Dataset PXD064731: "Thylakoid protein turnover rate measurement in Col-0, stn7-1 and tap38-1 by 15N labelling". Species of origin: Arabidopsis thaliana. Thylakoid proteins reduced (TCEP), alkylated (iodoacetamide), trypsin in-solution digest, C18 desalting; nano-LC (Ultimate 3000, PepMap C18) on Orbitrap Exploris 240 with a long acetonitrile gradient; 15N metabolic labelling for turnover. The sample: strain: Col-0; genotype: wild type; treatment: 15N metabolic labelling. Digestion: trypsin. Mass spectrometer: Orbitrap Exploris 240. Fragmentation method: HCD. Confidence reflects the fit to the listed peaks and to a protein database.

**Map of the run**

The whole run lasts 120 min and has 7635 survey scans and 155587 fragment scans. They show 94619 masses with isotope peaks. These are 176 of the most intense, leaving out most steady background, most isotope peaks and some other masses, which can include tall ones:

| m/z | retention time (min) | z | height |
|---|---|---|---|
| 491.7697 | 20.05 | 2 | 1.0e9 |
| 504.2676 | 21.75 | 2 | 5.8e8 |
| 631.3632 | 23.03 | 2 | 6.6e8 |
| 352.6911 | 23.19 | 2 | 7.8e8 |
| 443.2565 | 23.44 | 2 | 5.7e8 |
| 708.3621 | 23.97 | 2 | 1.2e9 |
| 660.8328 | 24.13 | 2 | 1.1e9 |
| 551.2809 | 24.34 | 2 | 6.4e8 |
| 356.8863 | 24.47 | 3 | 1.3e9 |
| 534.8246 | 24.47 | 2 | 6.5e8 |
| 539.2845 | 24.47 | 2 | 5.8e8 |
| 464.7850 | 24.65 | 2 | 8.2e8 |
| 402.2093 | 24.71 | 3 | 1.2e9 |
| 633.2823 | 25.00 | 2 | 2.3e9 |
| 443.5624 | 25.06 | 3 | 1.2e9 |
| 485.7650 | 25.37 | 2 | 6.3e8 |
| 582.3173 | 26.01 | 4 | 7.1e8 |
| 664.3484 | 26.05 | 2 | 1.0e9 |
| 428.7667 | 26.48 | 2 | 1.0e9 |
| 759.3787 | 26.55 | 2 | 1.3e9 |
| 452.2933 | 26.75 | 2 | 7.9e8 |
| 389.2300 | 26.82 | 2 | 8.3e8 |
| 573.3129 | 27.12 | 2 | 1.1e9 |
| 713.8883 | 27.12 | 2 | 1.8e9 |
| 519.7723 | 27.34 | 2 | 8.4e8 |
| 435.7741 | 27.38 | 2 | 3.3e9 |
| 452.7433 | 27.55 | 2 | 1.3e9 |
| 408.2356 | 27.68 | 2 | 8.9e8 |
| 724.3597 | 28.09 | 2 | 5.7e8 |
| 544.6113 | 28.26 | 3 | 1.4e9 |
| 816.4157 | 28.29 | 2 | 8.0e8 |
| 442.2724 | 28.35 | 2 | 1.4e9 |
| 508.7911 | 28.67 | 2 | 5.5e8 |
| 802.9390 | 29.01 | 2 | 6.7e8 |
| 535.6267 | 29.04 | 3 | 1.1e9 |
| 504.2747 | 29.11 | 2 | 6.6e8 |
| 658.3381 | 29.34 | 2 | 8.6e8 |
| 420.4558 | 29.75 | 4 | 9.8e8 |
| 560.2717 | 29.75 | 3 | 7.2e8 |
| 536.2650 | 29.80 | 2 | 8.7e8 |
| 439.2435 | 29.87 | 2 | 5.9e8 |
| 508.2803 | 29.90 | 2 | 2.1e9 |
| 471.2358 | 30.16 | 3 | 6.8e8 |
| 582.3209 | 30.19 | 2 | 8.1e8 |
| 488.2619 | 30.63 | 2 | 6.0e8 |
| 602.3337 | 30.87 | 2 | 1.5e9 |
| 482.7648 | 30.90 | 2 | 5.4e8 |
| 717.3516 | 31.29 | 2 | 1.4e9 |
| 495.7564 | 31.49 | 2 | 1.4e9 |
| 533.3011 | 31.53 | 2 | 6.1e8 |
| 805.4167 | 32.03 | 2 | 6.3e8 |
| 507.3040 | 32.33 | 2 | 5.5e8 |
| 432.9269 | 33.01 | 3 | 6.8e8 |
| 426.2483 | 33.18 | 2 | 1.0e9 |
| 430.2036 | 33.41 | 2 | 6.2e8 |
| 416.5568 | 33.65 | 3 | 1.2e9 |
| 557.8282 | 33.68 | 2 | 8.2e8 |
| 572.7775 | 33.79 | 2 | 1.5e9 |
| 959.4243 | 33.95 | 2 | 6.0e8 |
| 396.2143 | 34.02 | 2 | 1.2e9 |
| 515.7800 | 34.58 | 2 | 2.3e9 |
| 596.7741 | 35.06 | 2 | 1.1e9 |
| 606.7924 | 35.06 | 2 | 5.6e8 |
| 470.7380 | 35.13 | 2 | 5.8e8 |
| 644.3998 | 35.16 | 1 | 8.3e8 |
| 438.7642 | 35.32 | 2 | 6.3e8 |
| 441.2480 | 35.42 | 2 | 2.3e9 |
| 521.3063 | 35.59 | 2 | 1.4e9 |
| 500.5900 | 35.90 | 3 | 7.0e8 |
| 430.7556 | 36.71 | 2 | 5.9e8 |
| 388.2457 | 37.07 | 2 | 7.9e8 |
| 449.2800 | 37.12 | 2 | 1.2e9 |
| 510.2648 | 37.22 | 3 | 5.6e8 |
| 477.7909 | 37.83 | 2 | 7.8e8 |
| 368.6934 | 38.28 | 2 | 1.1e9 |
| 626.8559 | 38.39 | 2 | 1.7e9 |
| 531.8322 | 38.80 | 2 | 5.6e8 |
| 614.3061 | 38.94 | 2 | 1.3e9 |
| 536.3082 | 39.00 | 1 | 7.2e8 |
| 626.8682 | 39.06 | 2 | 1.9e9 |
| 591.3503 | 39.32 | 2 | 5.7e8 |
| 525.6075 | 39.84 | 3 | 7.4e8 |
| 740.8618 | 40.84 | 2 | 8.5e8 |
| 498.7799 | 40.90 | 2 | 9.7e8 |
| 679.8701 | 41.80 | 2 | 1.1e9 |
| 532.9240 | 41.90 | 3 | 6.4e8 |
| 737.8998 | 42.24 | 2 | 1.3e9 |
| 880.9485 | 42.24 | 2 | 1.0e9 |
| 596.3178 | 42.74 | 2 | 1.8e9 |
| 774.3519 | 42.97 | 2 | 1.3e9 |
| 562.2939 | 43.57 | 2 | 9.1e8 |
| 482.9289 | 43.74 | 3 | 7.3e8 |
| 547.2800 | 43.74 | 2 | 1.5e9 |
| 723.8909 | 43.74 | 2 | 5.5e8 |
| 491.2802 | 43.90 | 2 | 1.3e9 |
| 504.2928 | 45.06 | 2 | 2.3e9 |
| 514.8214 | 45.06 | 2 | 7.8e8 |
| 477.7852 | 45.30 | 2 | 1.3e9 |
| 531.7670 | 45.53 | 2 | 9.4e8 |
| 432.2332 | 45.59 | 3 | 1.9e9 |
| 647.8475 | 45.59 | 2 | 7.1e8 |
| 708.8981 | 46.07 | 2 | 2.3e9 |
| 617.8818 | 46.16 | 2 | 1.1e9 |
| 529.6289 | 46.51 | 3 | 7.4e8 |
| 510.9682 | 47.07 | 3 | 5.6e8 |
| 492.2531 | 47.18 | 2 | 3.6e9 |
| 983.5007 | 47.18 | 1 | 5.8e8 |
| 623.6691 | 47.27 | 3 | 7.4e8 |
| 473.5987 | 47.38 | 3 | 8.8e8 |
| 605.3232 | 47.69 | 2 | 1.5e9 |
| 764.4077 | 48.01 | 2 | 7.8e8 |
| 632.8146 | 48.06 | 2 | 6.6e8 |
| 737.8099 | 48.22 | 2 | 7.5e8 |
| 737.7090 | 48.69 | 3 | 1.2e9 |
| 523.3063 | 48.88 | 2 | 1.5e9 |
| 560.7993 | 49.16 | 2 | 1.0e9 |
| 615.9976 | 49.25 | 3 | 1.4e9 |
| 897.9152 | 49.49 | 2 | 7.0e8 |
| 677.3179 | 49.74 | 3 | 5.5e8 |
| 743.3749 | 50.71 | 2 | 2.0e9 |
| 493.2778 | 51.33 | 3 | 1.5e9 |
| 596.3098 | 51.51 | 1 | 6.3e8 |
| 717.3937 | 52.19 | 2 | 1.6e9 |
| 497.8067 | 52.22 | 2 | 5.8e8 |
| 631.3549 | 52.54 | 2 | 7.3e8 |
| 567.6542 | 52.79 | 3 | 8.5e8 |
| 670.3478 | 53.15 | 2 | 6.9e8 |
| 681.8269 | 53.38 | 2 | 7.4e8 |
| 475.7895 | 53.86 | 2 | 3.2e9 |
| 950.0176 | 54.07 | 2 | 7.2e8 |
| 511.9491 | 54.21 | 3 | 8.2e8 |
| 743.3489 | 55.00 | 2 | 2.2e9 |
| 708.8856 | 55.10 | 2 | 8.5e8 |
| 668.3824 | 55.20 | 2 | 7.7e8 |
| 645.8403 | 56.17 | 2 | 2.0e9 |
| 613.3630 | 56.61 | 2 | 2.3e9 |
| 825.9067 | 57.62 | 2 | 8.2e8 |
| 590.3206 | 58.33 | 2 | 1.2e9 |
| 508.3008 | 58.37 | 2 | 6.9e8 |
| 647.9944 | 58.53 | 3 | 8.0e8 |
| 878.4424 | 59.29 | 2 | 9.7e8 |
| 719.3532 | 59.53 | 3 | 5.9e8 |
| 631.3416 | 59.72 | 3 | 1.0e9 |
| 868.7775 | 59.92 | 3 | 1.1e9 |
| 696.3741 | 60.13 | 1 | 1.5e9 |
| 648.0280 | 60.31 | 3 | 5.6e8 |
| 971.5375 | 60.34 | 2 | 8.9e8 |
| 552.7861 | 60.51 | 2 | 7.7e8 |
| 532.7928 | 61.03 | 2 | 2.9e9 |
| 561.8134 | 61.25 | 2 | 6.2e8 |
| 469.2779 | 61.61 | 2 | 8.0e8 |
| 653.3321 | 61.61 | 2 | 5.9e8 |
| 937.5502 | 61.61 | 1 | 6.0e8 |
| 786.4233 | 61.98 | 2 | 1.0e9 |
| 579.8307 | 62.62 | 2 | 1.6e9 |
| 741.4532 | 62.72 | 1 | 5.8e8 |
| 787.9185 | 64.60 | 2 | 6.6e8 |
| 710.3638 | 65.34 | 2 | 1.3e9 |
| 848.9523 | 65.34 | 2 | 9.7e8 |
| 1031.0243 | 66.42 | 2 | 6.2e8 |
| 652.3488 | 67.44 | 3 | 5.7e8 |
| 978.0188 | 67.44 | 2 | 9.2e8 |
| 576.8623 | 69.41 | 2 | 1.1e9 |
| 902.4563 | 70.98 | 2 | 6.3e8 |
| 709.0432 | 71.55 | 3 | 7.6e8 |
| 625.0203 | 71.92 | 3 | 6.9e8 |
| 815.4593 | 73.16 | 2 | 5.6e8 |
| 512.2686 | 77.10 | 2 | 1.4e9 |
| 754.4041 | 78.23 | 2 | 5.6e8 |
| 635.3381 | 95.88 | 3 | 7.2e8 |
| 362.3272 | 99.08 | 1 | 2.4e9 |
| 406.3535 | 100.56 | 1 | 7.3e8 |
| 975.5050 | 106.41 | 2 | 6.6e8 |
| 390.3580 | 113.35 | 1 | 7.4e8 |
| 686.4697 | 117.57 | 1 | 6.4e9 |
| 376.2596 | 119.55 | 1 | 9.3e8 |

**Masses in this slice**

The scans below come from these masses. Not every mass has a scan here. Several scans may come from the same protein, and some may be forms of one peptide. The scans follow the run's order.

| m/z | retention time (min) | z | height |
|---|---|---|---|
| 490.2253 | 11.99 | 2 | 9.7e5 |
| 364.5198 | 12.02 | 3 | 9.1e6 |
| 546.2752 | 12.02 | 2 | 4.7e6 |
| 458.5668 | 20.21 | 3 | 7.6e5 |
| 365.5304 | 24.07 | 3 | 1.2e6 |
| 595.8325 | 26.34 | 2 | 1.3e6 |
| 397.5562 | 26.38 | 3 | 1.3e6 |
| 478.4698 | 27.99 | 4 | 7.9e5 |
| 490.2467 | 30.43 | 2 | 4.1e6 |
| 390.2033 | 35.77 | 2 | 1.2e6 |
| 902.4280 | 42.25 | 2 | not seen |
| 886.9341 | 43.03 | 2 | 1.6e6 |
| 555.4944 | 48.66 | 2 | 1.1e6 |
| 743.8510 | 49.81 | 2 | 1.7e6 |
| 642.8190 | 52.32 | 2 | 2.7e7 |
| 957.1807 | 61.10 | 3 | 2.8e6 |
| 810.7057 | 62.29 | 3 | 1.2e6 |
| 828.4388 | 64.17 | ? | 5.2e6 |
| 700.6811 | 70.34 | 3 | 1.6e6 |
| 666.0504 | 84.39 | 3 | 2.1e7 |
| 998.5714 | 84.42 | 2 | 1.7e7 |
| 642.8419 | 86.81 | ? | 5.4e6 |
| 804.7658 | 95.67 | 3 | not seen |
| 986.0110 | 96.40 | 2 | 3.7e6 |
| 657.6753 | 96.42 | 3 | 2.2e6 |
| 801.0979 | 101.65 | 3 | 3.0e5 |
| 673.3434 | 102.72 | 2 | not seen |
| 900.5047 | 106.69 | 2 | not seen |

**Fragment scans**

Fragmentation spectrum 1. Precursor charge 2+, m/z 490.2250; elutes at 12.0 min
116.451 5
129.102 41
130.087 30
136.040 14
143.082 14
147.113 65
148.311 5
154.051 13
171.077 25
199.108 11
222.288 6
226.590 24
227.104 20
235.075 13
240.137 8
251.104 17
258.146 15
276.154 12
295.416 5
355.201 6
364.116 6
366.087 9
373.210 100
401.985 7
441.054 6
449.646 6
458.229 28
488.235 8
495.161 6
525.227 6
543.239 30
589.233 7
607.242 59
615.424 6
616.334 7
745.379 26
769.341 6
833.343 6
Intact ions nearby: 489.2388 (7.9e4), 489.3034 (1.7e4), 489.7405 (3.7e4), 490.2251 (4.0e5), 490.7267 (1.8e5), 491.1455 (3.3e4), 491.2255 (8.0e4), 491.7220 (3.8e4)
Identified fragments:
147.113: y(1)+
276.154: y(2)+
373.210: y(3)+
488.235: y(4)+
616.334: y(5)+
745.379: y(6)+
235.075: b(2)+
364.116: b(3)+
607.242: b(5)+
833.343: b(7)+
129.102: y(1)-H2O+
130.087: y(1)-NH3+
258.146: y(2)-H2O+
355.201: y(3)-H2O+
171.077: b(2)-CH4SO+
589.233: b(5)-H2O+
769.341: b(7)-CH4SO+
458.229: parent-CH4SO++
199.108: int(PE-CO)
227.104: int(PE)
Putative IDs:
1) SM(ox)EKDPEK (99%)

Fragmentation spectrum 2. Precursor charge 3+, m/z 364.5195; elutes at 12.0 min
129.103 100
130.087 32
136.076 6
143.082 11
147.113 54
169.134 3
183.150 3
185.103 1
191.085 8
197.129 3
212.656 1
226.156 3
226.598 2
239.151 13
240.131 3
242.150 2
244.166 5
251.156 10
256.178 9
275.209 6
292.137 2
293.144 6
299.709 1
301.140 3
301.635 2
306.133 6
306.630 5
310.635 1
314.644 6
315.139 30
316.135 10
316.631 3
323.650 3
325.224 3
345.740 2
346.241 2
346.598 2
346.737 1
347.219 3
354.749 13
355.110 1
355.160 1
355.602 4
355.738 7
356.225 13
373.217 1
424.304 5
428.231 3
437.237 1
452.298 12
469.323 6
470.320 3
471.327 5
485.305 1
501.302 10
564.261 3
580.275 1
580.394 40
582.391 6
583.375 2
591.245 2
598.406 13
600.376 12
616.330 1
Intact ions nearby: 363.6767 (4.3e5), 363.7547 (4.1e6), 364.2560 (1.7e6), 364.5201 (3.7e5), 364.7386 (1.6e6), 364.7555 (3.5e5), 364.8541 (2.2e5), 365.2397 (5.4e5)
Identified fragments:
147.113: y(1)+
275.209: y(2)+
501.302: y(4)+
251.156: y(4)++
616.330: y(5)+
437.237: y(7)++
591.245: b(5)+
129.103: y(1)-H2O+
130.087: y(1)-NH3+
242.150: y(4)-H2O++
428.231: y(7)-H2O++
191.085: a(2)+
Putative IDs:
1) SMEKDPEKK (99%)

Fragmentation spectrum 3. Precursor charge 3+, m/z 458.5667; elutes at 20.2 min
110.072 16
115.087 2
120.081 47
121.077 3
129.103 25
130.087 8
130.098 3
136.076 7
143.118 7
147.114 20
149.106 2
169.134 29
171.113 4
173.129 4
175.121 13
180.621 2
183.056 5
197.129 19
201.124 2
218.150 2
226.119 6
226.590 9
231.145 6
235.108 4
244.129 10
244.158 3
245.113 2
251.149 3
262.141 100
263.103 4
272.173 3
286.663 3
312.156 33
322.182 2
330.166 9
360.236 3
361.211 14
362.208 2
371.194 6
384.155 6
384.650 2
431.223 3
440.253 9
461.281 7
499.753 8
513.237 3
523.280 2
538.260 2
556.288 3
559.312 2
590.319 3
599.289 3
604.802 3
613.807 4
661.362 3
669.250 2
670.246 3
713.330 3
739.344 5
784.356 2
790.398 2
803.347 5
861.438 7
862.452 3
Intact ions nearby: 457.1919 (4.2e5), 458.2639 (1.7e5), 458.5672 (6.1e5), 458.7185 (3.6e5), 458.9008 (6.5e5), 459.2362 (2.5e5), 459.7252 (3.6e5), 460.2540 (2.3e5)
Identified fragments:
175.121: y(1)+
360.236: y(3)+
180.621: y(3)++
461.281: y(4)+
231.145: y(4)++
590.319: y(5)+
661.362: y(6)+
790.398: y(7)+
861.438: y(8)+
431.223: y(8)++
499.753: y(9)++
556.288: y(10)++
613.807: y(11)++
263.103: b(2)+
513.237: b(4)+
713.330: b(6)+
784.356: b(7)+
286.663: y(5)-H2O++
322.182: y(6)-H2O++
604.802: y(11)-H2O++
235.108: a(2)+
110.072: imm H
120.081: imm F
Putative IDs:
1) FDLHAEAETGKR (99%)

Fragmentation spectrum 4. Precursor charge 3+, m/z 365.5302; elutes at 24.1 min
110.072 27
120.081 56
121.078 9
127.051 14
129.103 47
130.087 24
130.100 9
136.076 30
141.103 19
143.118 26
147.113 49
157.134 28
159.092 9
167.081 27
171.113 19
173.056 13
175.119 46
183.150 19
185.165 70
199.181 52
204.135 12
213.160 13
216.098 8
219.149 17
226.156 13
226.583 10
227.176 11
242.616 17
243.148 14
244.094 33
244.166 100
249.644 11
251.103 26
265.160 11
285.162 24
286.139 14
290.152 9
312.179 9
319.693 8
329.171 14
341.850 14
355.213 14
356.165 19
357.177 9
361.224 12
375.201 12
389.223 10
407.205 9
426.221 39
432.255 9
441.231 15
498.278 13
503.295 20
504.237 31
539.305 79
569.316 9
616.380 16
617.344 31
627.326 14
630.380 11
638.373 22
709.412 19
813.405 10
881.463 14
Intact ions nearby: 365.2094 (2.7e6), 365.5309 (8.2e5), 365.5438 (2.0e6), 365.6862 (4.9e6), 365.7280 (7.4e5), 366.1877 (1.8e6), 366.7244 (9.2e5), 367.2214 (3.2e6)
Identified fragments:
175.119: y(1)+
361.224: y(3)+
498.278: y(4)+
249.644: y(4)++
627.326: y(5)+
813.405: y(6)+
407.205: y(6)++
341.850: y(8)+++
141.103: a(2)+
110.072: imm H
159.092: imm W
Putative IDs:
1) APLWEHVSR (90%)

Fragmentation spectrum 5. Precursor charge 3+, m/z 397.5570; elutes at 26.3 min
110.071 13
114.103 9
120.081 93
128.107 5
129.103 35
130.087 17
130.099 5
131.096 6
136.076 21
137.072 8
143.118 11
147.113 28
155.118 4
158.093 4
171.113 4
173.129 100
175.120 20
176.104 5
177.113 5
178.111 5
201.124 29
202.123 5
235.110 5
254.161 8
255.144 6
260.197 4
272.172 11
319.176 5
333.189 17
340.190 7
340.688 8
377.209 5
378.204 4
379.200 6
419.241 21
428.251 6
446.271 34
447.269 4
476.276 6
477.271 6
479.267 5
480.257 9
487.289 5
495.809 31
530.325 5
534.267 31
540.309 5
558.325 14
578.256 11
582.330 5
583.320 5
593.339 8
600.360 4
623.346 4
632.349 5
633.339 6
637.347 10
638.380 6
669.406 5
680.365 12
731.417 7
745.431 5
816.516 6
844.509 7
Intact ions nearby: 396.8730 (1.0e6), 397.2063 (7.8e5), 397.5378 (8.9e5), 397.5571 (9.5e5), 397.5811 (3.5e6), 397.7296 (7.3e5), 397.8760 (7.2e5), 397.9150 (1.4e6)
Identified fragments:
175.120: y(1)+
272.172: y(2)+
419.241: y(3)+
534.267: y(4)+
633.339: y(5)+
487.289: b(5)+
558.325: b(6)+
158.093: y(1)-NH3+
254.161: y(2)-H2O+
255.144: y(2)-NH3+
540.309: b(6)-H2O+
378.204: b(8)-NH3++
120.081: imm F
Putative IDs:
1) KLSASAVDFPR (99%)

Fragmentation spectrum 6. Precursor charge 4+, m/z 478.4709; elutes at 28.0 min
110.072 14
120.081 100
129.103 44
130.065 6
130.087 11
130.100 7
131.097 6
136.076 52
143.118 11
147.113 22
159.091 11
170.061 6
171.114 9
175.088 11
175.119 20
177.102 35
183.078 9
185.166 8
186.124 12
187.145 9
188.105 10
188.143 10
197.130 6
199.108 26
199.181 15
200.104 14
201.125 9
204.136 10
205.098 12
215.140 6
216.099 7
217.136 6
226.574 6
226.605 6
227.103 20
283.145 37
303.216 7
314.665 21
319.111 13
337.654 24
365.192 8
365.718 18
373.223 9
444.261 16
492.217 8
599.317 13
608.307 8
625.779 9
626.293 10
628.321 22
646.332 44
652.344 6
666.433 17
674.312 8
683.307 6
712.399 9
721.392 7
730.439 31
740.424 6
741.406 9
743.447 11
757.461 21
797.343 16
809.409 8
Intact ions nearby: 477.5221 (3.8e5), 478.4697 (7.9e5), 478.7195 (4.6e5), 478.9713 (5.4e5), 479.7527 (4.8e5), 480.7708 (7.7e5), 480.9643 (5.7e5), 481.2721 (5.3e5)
Identified fragments:
175.119: y(1)+
626.293: y(5)+
625.779: y(10)++
797.343: y(13)++
171.114: b(2)+
143.118: a(2)+
110.072: imm H
120.081: imm F
136.076: imm Y
Putative IDs:
1) IGFDLDHDEKDSSYNR (90%)

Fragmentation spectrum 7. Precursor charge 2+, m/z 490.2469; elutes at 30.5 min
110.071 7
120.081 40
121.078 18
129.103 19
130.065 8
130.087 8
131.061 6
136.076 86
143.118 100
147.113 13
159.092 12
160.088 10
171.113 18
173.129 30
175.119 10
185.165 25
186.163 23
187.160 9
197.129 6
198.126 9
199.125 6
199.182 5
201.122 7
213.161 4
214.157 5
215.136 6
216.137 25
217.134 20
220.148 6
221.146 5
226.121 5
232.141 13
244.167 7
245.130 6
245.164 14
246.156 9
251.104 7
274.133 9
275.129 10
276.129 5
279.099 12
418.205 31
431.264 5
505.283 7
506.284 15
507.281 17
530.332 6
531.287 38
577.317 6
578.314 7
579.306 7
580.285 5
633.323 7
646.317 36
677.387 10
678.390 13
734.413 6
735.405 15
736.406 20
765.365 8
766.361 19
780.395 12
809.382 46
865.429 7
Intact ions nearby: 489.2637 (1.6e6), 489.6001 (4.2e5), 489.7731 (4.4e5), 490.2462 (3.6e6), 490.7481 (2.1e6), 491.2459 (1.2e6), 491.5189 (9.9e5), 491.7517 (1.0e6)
Identified fragments:
175.119: y(1)+
232.141: y(2)+
418.205: y(4)+
531.287: y(5)+
646.317: y(6)+
809.382: y(7)+
171.113: b(2)+
143.118: a(2)+
136.076: imm Y
Putative IDs:
1) GIYDLGEGR (99%)

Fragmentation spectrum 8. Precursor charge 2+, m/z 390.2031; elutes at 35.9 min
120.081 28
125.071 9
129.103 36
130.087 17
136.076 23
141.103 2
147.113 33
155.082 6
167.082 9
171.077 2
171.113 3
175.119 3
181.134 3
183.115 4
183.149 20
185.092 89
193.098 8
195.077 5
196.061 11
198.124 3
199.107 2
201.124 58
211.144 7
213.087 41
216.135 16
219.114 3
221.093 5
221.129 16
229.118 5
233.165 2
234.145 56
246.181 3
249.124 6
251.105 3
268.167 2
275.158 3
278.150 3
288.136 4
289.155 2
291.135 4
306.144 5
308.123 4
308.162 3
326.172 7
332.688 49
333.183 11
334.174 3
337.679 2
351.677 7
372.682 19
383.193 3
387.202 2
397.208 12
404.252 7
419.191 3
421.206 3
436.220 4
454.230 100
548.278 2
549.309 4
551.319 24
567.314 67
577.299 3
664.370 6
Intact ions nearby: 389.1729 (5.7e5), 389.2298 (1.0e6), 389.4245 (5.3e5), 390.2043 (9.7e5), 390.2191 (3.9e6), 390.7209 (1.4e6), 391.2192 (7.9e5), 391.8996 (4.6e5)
Identified fragments:
147.113: y(1)+
234.145: y(2)+
397.208: y(3)+
454.230: y(4)+
567.314: y(5)+
664.370: y(6)+
332.688: y(6)++
213.087: b(2)+
326.172: b(3)+
383.193: b(4)+
129.103: y(1)-H2O+
130.087: y(1)-NH3+
216.135: y(2)-H2O+
436.220: y(4)-H2O+
549.309: y(5)-H2O+
275.158: y(5)-H2O++
195.077: b(2)-H2O+
308.162: b(3)-H2O+
185.092: a(2)+
171.113: int(LG)
183.149: int(PL-CO)
193.098: int(GY-CO)
211.144: int(PL)
221.093: int(GY)
251.105: int(YS)
268.167: int(PLG)
308.123: int(GYS)
334.174: int(LGY)
421.206: int(LGYS)
136.076: imm Y
Putative IDs:
1) DPLGYSK (99%)

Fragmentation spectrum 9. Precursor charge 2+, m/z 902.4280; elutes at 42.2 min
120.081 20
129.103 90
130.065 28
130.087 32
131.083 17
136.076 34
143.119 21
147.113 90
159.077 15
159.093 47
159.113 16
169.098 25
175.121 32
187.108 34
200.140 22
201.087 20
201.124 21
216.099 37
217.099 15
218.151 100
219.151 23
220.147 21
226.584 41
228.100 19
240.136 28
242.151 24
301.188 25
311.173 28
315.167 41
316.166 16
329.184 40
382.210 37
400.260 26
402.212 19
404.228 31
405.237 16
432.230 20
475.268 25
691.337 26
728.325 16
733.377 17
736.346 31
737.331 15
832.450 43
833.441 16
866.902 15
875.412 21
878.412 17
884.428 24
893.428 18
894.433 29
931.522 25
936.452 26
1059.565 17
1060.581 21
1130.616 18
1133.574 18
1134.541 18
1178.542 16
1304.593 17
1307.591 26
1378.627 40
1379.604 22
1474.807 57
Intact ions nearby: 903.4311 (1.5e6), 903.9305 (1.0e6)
Identified fragments: none
Putative IDs: no reliable match

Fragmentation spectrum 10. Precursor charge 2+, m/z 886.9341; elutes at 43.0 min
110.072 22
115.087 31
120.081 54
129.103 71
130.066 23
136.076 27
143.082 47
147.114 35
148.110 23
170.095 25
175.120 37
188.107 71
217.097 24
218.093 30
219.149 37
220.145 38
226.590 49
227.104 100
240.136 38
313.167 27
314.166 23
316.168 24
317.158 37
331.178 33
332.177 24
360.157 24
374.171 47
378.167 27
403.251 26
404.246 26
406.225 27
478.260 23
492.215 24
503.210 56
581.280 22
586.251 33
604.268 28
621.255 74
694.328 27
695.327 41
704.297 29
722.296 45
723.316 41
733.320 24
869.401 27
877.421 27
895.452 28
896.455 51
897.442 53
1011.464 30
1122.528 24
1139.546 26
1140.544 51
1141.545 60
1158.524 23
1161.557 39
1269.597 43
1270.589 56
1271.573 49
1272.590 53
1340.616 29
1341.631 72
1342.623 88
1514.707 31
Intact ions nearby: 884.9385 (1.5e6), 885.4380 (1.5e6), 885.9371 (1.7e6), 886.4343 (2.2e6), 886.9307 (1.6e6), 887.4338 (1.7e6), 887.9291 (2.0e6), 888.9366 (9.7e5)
Identified fragments:
175.120: y(1)+
1011.464: y(8)+
1158.524: y(9)+
1272.590: y(10)+
1514.707: y(12)+
694.328: y(5)-NH3+
1140.544: y(9)-H2O+
240.136: b(2)-H2O+
877.421: parent-H2O++
120.081: imm F
136.076: imm Y
695.327: y(5)-NH3+ M+1
1141.545: y(9)-H2O+ M+1
Putative IDs:
1) EKLENFGNELYEMR selected as M+1 (80%)

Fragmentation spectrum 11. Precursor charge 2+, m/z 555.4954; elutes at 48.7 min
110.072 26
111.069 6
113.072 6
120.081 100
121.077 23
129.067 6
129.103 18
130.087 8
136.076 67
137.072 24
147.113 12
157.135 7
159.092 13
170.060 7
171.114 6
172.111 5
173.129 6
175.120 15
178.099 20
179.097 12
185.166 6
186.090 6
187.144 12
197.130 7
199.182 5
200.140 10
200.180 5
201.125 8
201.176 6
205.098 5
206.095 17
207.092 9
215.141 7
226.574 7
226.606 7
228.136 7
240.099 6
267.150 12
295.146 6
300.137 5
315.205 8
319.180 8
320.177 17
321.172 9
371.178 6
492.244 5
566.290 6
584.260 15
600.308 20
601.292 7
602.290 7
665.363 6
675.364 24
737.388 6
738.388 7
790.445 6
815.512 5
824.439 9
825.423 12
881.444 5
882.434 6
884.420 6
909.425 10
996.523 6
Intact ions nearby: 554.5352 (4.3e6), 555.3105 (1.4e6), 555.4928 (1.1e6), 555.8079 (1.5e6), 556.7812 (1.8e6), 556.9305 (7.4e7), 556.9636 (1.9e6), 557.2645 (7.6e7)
Identified fragments: none
Putative IDs: unidentified

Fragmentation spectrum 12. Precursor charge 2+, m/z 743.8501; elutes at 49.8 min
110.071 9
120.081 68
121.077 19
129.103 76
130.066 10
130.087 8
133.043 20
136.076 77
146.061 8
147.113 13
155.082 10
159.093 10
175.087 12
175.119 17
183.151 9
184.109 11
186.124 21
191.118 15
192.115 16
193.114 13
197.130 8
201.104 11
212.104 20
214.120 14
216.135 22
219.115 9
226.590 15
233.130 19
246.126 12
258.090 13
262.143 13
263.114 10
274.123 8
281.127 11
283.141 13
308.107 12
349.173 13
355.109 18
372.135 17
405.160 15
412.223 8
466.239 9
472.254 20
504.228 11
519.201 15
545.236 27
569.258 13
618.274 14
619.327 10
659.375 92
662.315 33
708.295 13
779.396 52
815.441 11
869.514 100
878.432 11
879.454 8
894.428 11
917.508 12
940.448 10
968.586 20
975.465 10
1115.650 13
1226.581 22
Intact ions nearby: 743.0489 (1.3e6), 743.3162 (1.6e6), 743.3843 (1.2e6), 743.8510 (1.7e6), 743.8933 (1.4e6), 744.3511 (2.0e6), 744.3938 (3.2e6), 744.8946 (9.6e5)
Identified fragments:
262.143: y(2)+
349.173: y(3)+
569.258: y(5)+
779.396: y(7)+
894.428: y(8)+
1226.581: y(12)+
662.315: y(13)++
708.295: b(7)+
975.465: b(10)+
233.130: a(2)+
212.104: int(PGG)
283.141: int(PGGA)
545.236: int(PGGAFD)
120.081: imm F
136.076: imm Y
Putative IDs:
1) YPGGAFDPLGYSKD (99%)

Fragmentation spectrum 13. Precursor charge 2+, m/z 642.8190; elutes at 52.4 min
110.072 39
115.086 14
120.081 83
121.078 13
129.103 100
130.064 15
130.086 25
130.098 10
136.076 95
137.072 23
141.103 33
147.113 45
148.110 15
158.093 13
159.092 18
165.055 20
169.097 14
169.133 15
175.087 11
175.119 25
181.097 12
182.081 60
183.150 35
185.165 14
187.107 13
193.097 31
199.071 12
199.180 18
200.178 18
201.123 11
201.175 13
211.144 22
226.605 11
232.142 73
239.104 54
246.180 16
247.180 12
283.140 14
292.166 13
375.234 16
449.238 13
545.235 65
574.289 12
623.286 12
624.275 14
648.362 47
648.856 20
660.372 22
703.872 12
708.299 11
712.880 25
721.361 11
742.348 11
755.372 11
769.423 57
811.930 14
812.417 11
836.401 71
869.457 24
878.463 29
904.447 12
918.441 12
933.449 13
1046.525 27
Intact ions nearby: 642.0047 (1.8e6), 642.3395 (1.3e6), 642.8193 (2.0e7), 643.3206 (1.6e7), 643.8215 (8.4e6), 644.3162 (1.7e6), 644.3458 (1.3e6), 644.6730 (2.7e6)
Identified fragments:
182.081: y(1)+
239.104: y(2)+
449.238: y(4)+
292.166: b(2)+
574.289: b(6)+
721.361: b(7)+
836.401: b(8)+
933.449: b(9)+
1046.525: b(10)+
283.140: int(PGGA)
545.235: int(PGGAFD)
120.081: imm F
136.076: imm Y
Putative IDs:
1) KYPGGAFDPLGY (99%)

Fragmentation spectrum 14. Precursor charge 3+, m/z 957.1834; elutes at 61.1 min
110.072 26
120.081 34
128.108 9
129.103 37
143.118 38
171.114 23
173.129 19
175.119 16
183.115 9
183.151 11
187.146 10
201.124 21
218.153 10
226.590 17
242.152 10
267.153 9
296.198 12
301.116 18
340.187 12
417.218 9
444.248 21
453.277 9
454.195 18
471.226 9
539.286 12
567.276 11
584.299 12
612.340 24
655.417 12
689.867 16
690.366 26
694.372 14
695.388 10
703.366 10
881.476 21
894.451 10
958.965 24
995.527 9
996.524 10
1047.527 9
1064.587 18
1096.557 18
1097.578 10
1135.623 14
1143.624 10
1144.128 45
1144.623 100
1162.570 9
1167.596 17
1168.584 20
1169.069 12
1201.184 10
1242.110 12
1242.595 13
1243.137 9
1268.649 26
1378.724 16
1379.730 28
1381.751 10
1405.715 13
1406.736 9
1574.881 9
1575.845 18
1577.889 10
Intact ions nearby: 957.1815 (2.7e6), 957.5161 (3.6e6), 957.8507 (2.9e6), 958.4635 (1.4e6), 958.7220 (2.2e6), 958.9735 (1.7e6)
Identified fragments:
218.153: y(2)+
444.248: y(4)+
612.340: y(6)+
1097.578: y(10)+
1378.724: y(13)+
689.867: y(13)++
1574.881: y(15)+
1143.624: y(22)++
1406.736: y(27)++
171.114: b(2)+
242.152: b(3)+
471.226: b(5)+
584.299: b(6)+
129.103: y(1)-H2O+
201.124: y(2)-NH3+
1167.596: y(11)-NH3+
454.195: b(5)-NH3+
567.276: b(6)-NH3+
143.118: a(2)+
301.116: int(AND)
340.187: int(PLE)
453.277: int(LPLE)
690.366: y(13)++ M+1
Putative IDs:
1) GLANDLPLELTGTPVPPSKDIEPAPEAK (90%)

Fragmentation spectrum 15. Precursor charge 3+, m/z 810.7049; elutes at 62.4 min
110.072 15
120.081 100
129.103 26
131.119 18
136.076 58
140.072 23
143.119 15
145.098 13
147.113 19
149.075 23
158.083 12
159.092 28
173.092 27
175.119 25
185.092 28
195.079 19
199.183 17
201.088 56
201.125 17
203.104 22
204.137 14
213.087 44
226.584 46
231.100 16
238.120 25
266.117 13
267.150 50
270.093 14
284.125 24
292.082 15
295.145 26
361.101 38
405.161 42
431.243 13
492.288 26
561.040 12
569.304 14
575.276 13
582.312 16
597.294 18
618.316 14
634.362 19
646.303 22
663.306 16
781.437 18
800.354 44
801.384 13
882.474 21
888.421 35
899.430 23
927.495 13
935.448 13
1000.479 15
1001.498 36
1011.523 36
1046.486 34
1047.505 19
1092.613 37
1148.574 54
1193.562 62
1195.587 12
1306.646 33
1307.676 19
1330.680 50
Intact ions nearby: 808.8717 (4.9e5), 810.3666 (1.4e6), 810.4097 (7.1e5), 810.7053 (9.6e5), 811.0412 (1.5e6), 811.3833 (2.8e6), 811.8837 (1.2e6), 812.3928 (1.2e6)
Identified fragments:
147.113: y(1)+
204.137: y(2)+
663.306: y(6)+
800.354: y(7)+
899.430: y(8)+
1046.486: y(9)+
1193.562: y(10)+
597.294: y(10)++
1306.646: y(11)+
935.448: y(16)++
231.100: b(2)+
129.103: y(1)-H2O+
213.087: b(2)-H2O+
284.125: b(3)-H2O+
203.104: a(2)+
110.072: imm H
120.081: imm F
136.076: imm Y
Putative IDs:
1) ETAEEDDGYLIFFVHDENTGK selected as M+1 (99%)

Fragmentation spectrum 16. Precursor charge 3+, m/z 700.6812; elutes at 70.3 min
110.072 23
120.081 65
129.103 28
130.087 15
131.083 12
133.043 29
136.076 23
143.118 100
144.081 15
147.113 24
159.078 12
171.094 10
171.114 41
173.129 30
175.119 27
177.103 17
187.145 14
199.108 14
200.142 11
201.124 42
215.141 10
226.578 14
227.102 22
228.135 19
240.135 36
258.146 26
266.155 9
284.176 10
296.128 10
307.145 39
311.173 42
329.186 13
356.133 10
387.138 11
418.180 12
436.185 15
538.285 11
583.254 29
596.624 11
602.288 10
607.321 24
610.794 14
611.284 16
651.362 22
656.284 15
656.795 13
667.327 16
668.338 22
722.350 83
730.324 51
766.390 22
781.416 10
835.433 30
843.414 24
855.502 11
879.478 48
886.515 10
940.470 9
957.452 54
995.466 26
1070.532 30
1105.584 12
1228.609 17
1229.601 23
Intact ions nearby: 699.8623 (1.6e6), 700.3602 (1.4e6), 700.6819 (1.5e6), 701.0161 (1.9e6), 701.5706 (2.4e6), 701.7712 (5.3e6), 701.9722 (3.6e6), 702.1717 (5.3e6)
Identified fragments:
175.119: y(1)+
607.321: y(5)+
722.350: y(6)+
835.433: y(7)+
995.466: y(8)+
611.284: y(10)++
766.390: b(7)+
879.478: b(8)+
201.124: a(2)+
651.362: int(PVHGFL)
110.072: imm H
120.081: imm F
133.043: imm C(cam)
Putative IDs:
1) DLPVHGFLPEC(cam)LN(deam)GEFVR (90%)

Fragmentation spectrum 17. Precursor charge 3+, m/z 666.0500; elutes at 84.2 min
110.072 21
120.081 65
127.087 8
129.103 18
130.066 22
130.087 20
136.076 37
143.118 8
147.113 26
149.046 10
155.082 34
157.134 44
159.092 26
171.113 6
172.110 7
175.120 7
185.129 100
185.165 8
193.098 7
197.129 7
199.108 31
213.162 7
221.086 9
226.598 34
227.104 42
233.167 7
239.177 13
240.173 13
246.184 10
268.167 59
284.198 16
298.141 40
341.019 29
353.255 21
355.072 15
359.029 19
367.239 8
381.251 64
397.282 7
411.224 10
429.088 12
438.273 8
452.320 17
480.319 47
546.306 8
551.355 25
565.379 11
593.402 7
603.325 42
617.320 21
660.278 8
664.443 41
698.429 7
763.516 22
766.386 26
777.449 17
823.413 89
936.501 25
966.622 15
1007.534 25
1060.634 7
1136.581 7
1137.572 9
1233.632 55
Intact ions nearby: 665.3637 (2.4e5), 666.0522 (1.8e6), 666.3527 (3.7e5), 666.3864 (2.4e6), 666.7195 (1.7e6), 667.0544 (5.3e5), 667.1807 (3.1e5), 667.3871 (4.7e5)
Identified fragments:
147.113: y(1)+
246.184: y(2)+
546.306: y(4)+
603.325: y(5)+
766.386: y(6)+
823.413: y(7)+
936.501: y(8)+
1007.534: y(9)+
1136.581: y(10)+
1233.632: y(11)+
617.320: y(11)++
185.129: b(2)+
284.198: b(3)+
381.251: b(4)+
438.273: b(5)+
551.355: b(6)+
664.443: b(7)+
763.516: b(8)+
1060.634: b(11)+
129.103: y(1)-H2O+
130.087: y(1)-NH3+
157.134: a(2)+
353.255: a(4)+
127.087: int(PG-CO)
143.118: int(AV-CO)
155.082: int(PG)
171.113: int(AV)
185.165: int(LV-CO)
197.129: int(VP)
199.108: int(PE-CO)
213.162: int(LV)
227.104: int(PE)
268.167: int(AVP)
298.141: int(PEA)
411.224: int(PEAL)
480.319: int(PGILV)
136.076: imm Y
159.092: imm W
Putative IDs:
1) LAVPGILVPEALGYGNWVK (99%)

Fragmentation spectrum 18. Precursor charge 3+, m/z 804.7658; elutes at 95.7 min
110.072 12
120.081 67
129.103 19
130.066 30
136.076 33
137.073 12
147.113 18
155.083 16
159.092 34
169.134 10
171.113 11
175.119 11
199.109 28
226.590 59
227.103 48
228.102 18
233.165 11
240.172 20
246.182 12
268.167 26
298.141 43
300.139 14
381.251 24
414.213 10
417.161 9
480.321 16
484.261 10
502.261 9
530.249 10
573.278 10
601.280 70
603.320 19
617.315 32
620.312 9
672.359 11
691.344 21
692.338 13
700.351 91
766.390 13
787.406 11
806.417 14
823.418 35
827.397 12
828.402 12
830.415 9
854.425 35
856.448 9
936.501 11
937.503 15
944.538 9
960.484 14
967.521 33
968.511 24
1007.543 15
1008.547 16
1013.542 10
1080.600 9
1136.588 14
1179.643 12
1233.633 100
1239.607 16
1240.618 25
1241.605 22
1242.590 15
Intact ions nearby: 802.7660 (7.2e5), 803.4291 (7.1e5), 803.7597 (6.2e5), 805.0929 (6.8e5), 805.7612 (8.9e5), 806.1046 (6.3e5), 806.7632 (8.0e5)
Against scan 17, the neutral mass is about 416.15 Da heavier. The peaks in common include scan 17's y(5)+, y(6)+, y(7)+, y(8)+, y(9)+, y(10)+, y(11)+ and y(11)++. Shifted by that mass: that scan's b(2)+ to 601.280 (b(5)+ here), b(3)+ to 700.351 (b(6)+ here), b(5)+ to 854.425 (b(8)+ here), b(6)+ to 967.521 (b(9)+ here), b(7)+ to 1080.600 (b(10)+ here).
Identified fragments:
147.113: y(1)+
246.182: y(2)+
603.320: y(5)+
766.390: y(6)+
823.418: y(7)+
936.501: y(8)+
1007.543: y(9)+
1136.588: y(10)+
1233.633: y(11)+
617.315: y(11)++
417.161: b(3)+
530.249: b(4)+
601.280: b(5)+
700.351: b(6)+
854.425: b(8)+
967.521: b(9)+
1080.600: b(10)+
1179.643: b(11)+
129.103: y(1)-H2O+
672.359: a(6)+
155.083: int(PG)
171.113: int(AV)
199.109: int(PE-CO)
227.103: int(PE)
268.167: int(AVP)
298.141: int(PEA)
381.251: int(LAVP)
480.321: int(PGILV)
136.076: imm Y
159.092: imm W
1008.547: y(9)+ M+1
Putative IDs:
1) (fo)-WAMLAVPGILVPEALGYGNWVK (90%)

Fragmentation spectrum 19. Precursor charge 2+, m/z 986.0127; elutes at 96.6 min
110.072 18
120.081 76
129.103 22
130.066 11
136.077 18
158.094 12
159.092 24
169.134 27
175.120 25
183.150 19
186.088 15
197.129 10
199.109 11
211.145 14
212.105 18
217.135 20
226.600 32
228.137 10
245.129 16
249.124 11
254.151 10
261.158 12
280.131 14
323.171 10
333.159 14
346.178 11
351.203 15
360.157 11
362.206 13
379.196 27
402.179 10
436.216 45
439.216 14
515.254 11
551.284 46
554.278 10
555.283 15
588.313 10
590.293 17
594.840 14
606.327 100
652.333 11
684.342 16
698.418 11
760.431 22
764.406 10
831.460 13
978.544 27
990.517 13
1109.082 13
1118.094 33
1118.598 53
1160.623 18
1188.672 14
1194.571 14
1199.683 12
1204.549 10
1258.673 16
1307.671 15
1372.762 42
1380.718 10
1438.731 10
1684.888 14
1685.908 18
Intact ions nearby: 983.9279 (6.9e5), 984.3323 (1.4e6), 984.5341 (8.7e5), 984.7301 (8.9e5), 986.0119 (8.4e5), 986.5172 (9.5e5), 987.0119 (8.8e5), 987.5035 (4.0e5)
Identified fragments:
261.158: y(2)+
362.206: y(3)+
606.327: y(5)+
990.517: y(9)+
1160.623: y(11)+
1438.731: y(13)+
186.088: b(2)+
333.159: b(3)+
129.103: y(1)-H2O+
588.313: y(5)-H2O+
402.179: b(4)-H2O+
515.254: b(5)-H2O+
158.094: a(2)+
228.137: int(GLG)
346.178: int(PFT)
120.081: imm F
Putative IDs:
1) NAFSLMFGLGDLVPFTNK (90%)

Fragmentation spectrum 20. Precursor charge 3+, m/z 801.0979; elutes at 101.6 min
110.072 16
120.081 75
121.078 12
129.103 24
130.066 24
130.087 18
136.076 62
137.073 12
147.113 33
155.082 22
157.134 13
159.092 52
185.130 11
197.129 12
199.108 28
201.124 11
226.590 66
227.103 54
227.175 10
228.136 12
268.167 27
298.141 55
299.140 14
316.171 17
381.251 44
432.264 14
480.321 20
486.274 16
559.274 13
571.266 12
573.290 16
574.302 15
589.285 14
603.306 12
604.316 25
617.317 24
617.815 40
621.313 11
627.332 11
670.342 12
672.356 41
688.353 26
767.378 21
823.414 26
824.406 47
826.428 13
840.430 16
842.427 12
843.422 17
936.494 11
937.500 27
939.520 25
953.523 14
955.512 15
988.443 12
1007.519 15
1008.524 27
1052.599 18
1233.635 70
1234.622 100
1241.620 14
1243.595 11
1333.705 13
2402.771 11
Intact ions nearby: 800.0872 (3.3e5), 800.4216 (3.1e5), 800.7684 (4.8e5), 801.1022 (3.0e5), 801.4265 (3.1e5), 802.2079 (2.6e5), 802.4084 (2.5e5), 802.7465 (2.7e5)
Identified fragments:
147.113: y(1)+
432.264: y(3)+
604.316: y(5)+
767.378: y(6)+
824.406: y(7)+
1008.524: y(9)+
1234.622: y(11)+
617.815: y(11)++
1333.705: y(12)+
589.285: b(5)+
688.353: b(6)+
842.427: b(8)+
955.512: b(9)+
129.103: y(1)-H2O+
130.087: y(1)-NH3+
571.266: b(5)-H2O+
670.342: b(6)-H2O+
937.500: b(9)-H2O+
268.167: int(AVP)
298.141: int(PEA)
381.251: int(LAVP)
480.321: int(PGILV)
136.076: imm Y
159.092: imm W
Putative IDs:
1) WAM(ox)LAVPGILVPEALGYGN(deam)WVK (85%)
2) W(ox)AMLAVPGILVPEALGYGN(deam)WVK (15%)

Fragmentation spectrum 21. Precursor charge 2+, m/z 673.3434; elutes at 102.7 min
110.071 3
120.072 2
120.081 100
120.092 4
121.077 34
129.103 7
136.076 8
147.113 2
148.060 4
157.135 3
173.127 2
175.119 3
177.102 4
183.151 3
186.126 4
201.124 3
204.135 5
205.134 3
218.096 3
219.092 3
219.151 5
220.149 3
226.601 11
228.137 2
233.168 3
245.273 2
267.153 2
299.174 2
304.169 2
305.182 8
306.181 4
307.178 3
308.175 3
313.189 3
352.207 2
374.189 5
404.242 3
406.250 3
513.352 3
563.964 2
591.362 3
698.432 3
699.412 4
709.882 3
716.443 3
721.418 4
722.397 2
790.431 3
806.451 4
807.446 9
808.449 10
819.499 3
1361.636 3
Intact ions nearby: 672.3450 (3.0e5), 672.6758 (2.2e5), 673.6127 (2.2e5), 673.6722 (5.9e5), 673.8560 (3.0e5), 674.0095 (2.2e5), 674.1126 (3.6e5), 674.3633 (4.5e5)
Identified fragments: none
Putative IDs: none found

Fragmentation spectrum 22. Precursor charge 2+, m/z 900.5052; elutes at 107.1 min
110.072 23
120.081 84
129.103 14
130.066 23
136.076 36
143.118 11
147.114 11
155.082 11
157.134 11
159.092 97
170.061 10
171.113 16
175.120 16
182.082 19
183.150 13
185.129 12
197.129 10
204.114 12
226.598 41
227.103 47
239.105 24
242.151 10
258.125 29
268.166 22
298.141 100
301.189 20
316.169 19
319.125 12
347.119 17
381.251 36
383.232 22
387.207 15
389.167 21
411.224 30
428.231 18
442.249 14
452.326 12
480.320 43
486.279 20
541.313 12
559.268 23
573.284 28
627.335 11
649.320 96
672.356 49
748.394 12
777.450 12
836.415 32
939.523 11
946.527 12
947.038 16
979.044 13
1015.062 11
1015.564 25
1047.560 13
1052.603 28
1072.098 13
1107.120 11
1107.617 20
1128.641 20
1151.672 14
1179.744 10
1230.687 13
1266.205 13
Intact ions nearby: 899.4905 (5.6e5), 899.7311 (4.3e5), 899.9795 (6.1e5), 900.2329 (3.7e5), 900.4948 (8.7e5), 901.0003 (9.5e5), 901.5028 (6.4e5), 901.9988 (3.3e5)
Identified fragments:
182.082: y(1)+
239.105: y(2)+
649.320: y(6)+
748.394: y(7)+
1128.641: y(11)+
258.125: b(2)+
389.167: b(3)+
573.284: b(5)+
672.356: b(6)+
939.523: b(9)+
1052.603: b(10)+
1151.672: b(11)+
242.151: int(ALG)
268.166: int(AVP)
298.141: int(PEA)
316.169: int(AML)
381.251: int(LAVP)
387.207: int(AMLA)
411.224: int(PEAL)
480.320: int(PGILV)
136.076: imm Y
159.092: imm W
Putative IDs:
1) WAMLAVPGILVPEALGY (90%)

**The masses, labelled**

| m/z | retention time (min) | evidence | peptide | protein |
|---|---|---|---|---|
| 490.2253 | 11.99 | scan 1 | SM(ox)EKDPEK | LHCA1 |
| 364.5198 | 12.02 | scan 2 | SMEKDPEKK | LHCA1 |
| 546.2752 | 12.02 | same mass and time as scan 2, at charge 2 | SMEKDPEKK | LHCA1 |
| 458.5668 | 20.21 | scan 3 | FDLHAEAETGKR | CCD1 |
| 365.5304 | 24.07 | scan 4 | APLWEHVSR | GTL1 |
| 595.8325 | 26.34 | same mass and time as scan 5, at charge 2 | KLSASAVDFPR | CCD1 |
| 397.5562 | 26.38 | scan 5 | KLSASAVDFPR | CCD1 |
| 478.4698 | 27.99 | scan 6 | IGFDLDHDEKDSSYNR | CLPC2 |
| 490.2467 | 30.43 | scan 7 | GIYDLGEGR | CCD1 |
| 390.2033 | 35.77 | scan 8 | DPLGYSK | LHCA1 |
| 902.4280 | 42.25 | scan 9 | not assigned | - |
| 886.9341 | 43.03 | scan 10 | EKLENFGNELYEMR selected as M+1 (uncertain) | CCD1, if the peptide is right |
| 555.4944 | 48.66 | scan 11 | not assigned | - |
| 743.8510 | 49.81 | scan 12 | YPGGAFDPLGYSKD | LHCA1 |
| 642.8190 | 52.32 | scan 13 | KYPGGAFDPLGY | LHCA1 |
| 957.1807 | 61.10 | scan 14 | GLANDLPLELTGTPVPPSKDIEPAPEAK | AOC2 |
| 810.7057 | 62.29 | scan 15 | ETAEEDDGYLIFFVHDENTGK selected as M+1 | CCD1 |
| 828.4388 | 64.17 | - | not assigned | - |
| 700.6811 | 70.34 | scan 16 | DLPVHGFLPEC(cam)LN(deam)GEFVR | CCD1 |
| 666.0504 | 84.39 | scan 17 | LAVPGILVPEALGYGNWVK | LHCA1 |
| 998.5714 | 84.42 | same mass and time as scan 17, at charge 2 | LAVPGILVPEALGYGNWVK | LHCA1 |
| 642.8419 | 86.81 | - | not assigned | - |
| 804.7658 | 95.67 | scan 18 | (fo)-WAMLAVPGILVPEALGYGNWVK | LHCA1 |
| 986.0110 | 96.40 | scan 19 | NAFSLMFGLGDLVPFTNK | AOC2 |
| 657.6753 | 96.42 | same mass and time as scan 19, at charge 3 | NAFSLMFGLGDLVPFTNK | AOC2 |
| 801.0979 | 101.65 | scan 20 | WAM(ox)LAVPGILVPEALGYGN(deam)WVK (site uncertain) | LHCA1 |
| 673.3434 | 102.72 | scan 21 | not assigned | - |
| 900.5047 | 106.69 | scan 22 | WAMLAVPGILVPEALGY | LHCA1 |

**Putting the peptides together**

- Scans 1, 2, 8, 12, 13, 17, 18, 20 and 22: 8 peptides of Chlorophyll a-b binding protein 6, chloroplastic (LHCA1, Q01667). These scans cover residues 93-114 and 157-180 of its 241 residues.
- Scans 3, 5, 7, 15 and 16: 5 peptides of Carotenoid 9,10(9',10')-cleavage dioxygenase 1 (CCD1, O65572). These scans cover residues 64-81, 393-403, 433-444, 454-462 and 473-493 of its 538 residues. Scan 10 may belong here too.
- Scans 14 and 19: 2 peptides of Allene oxide cyclase 2, chloroplastic (AOC2, Q9LS02). These scans cover residues 102-119 and 213-240 of its 253 residues.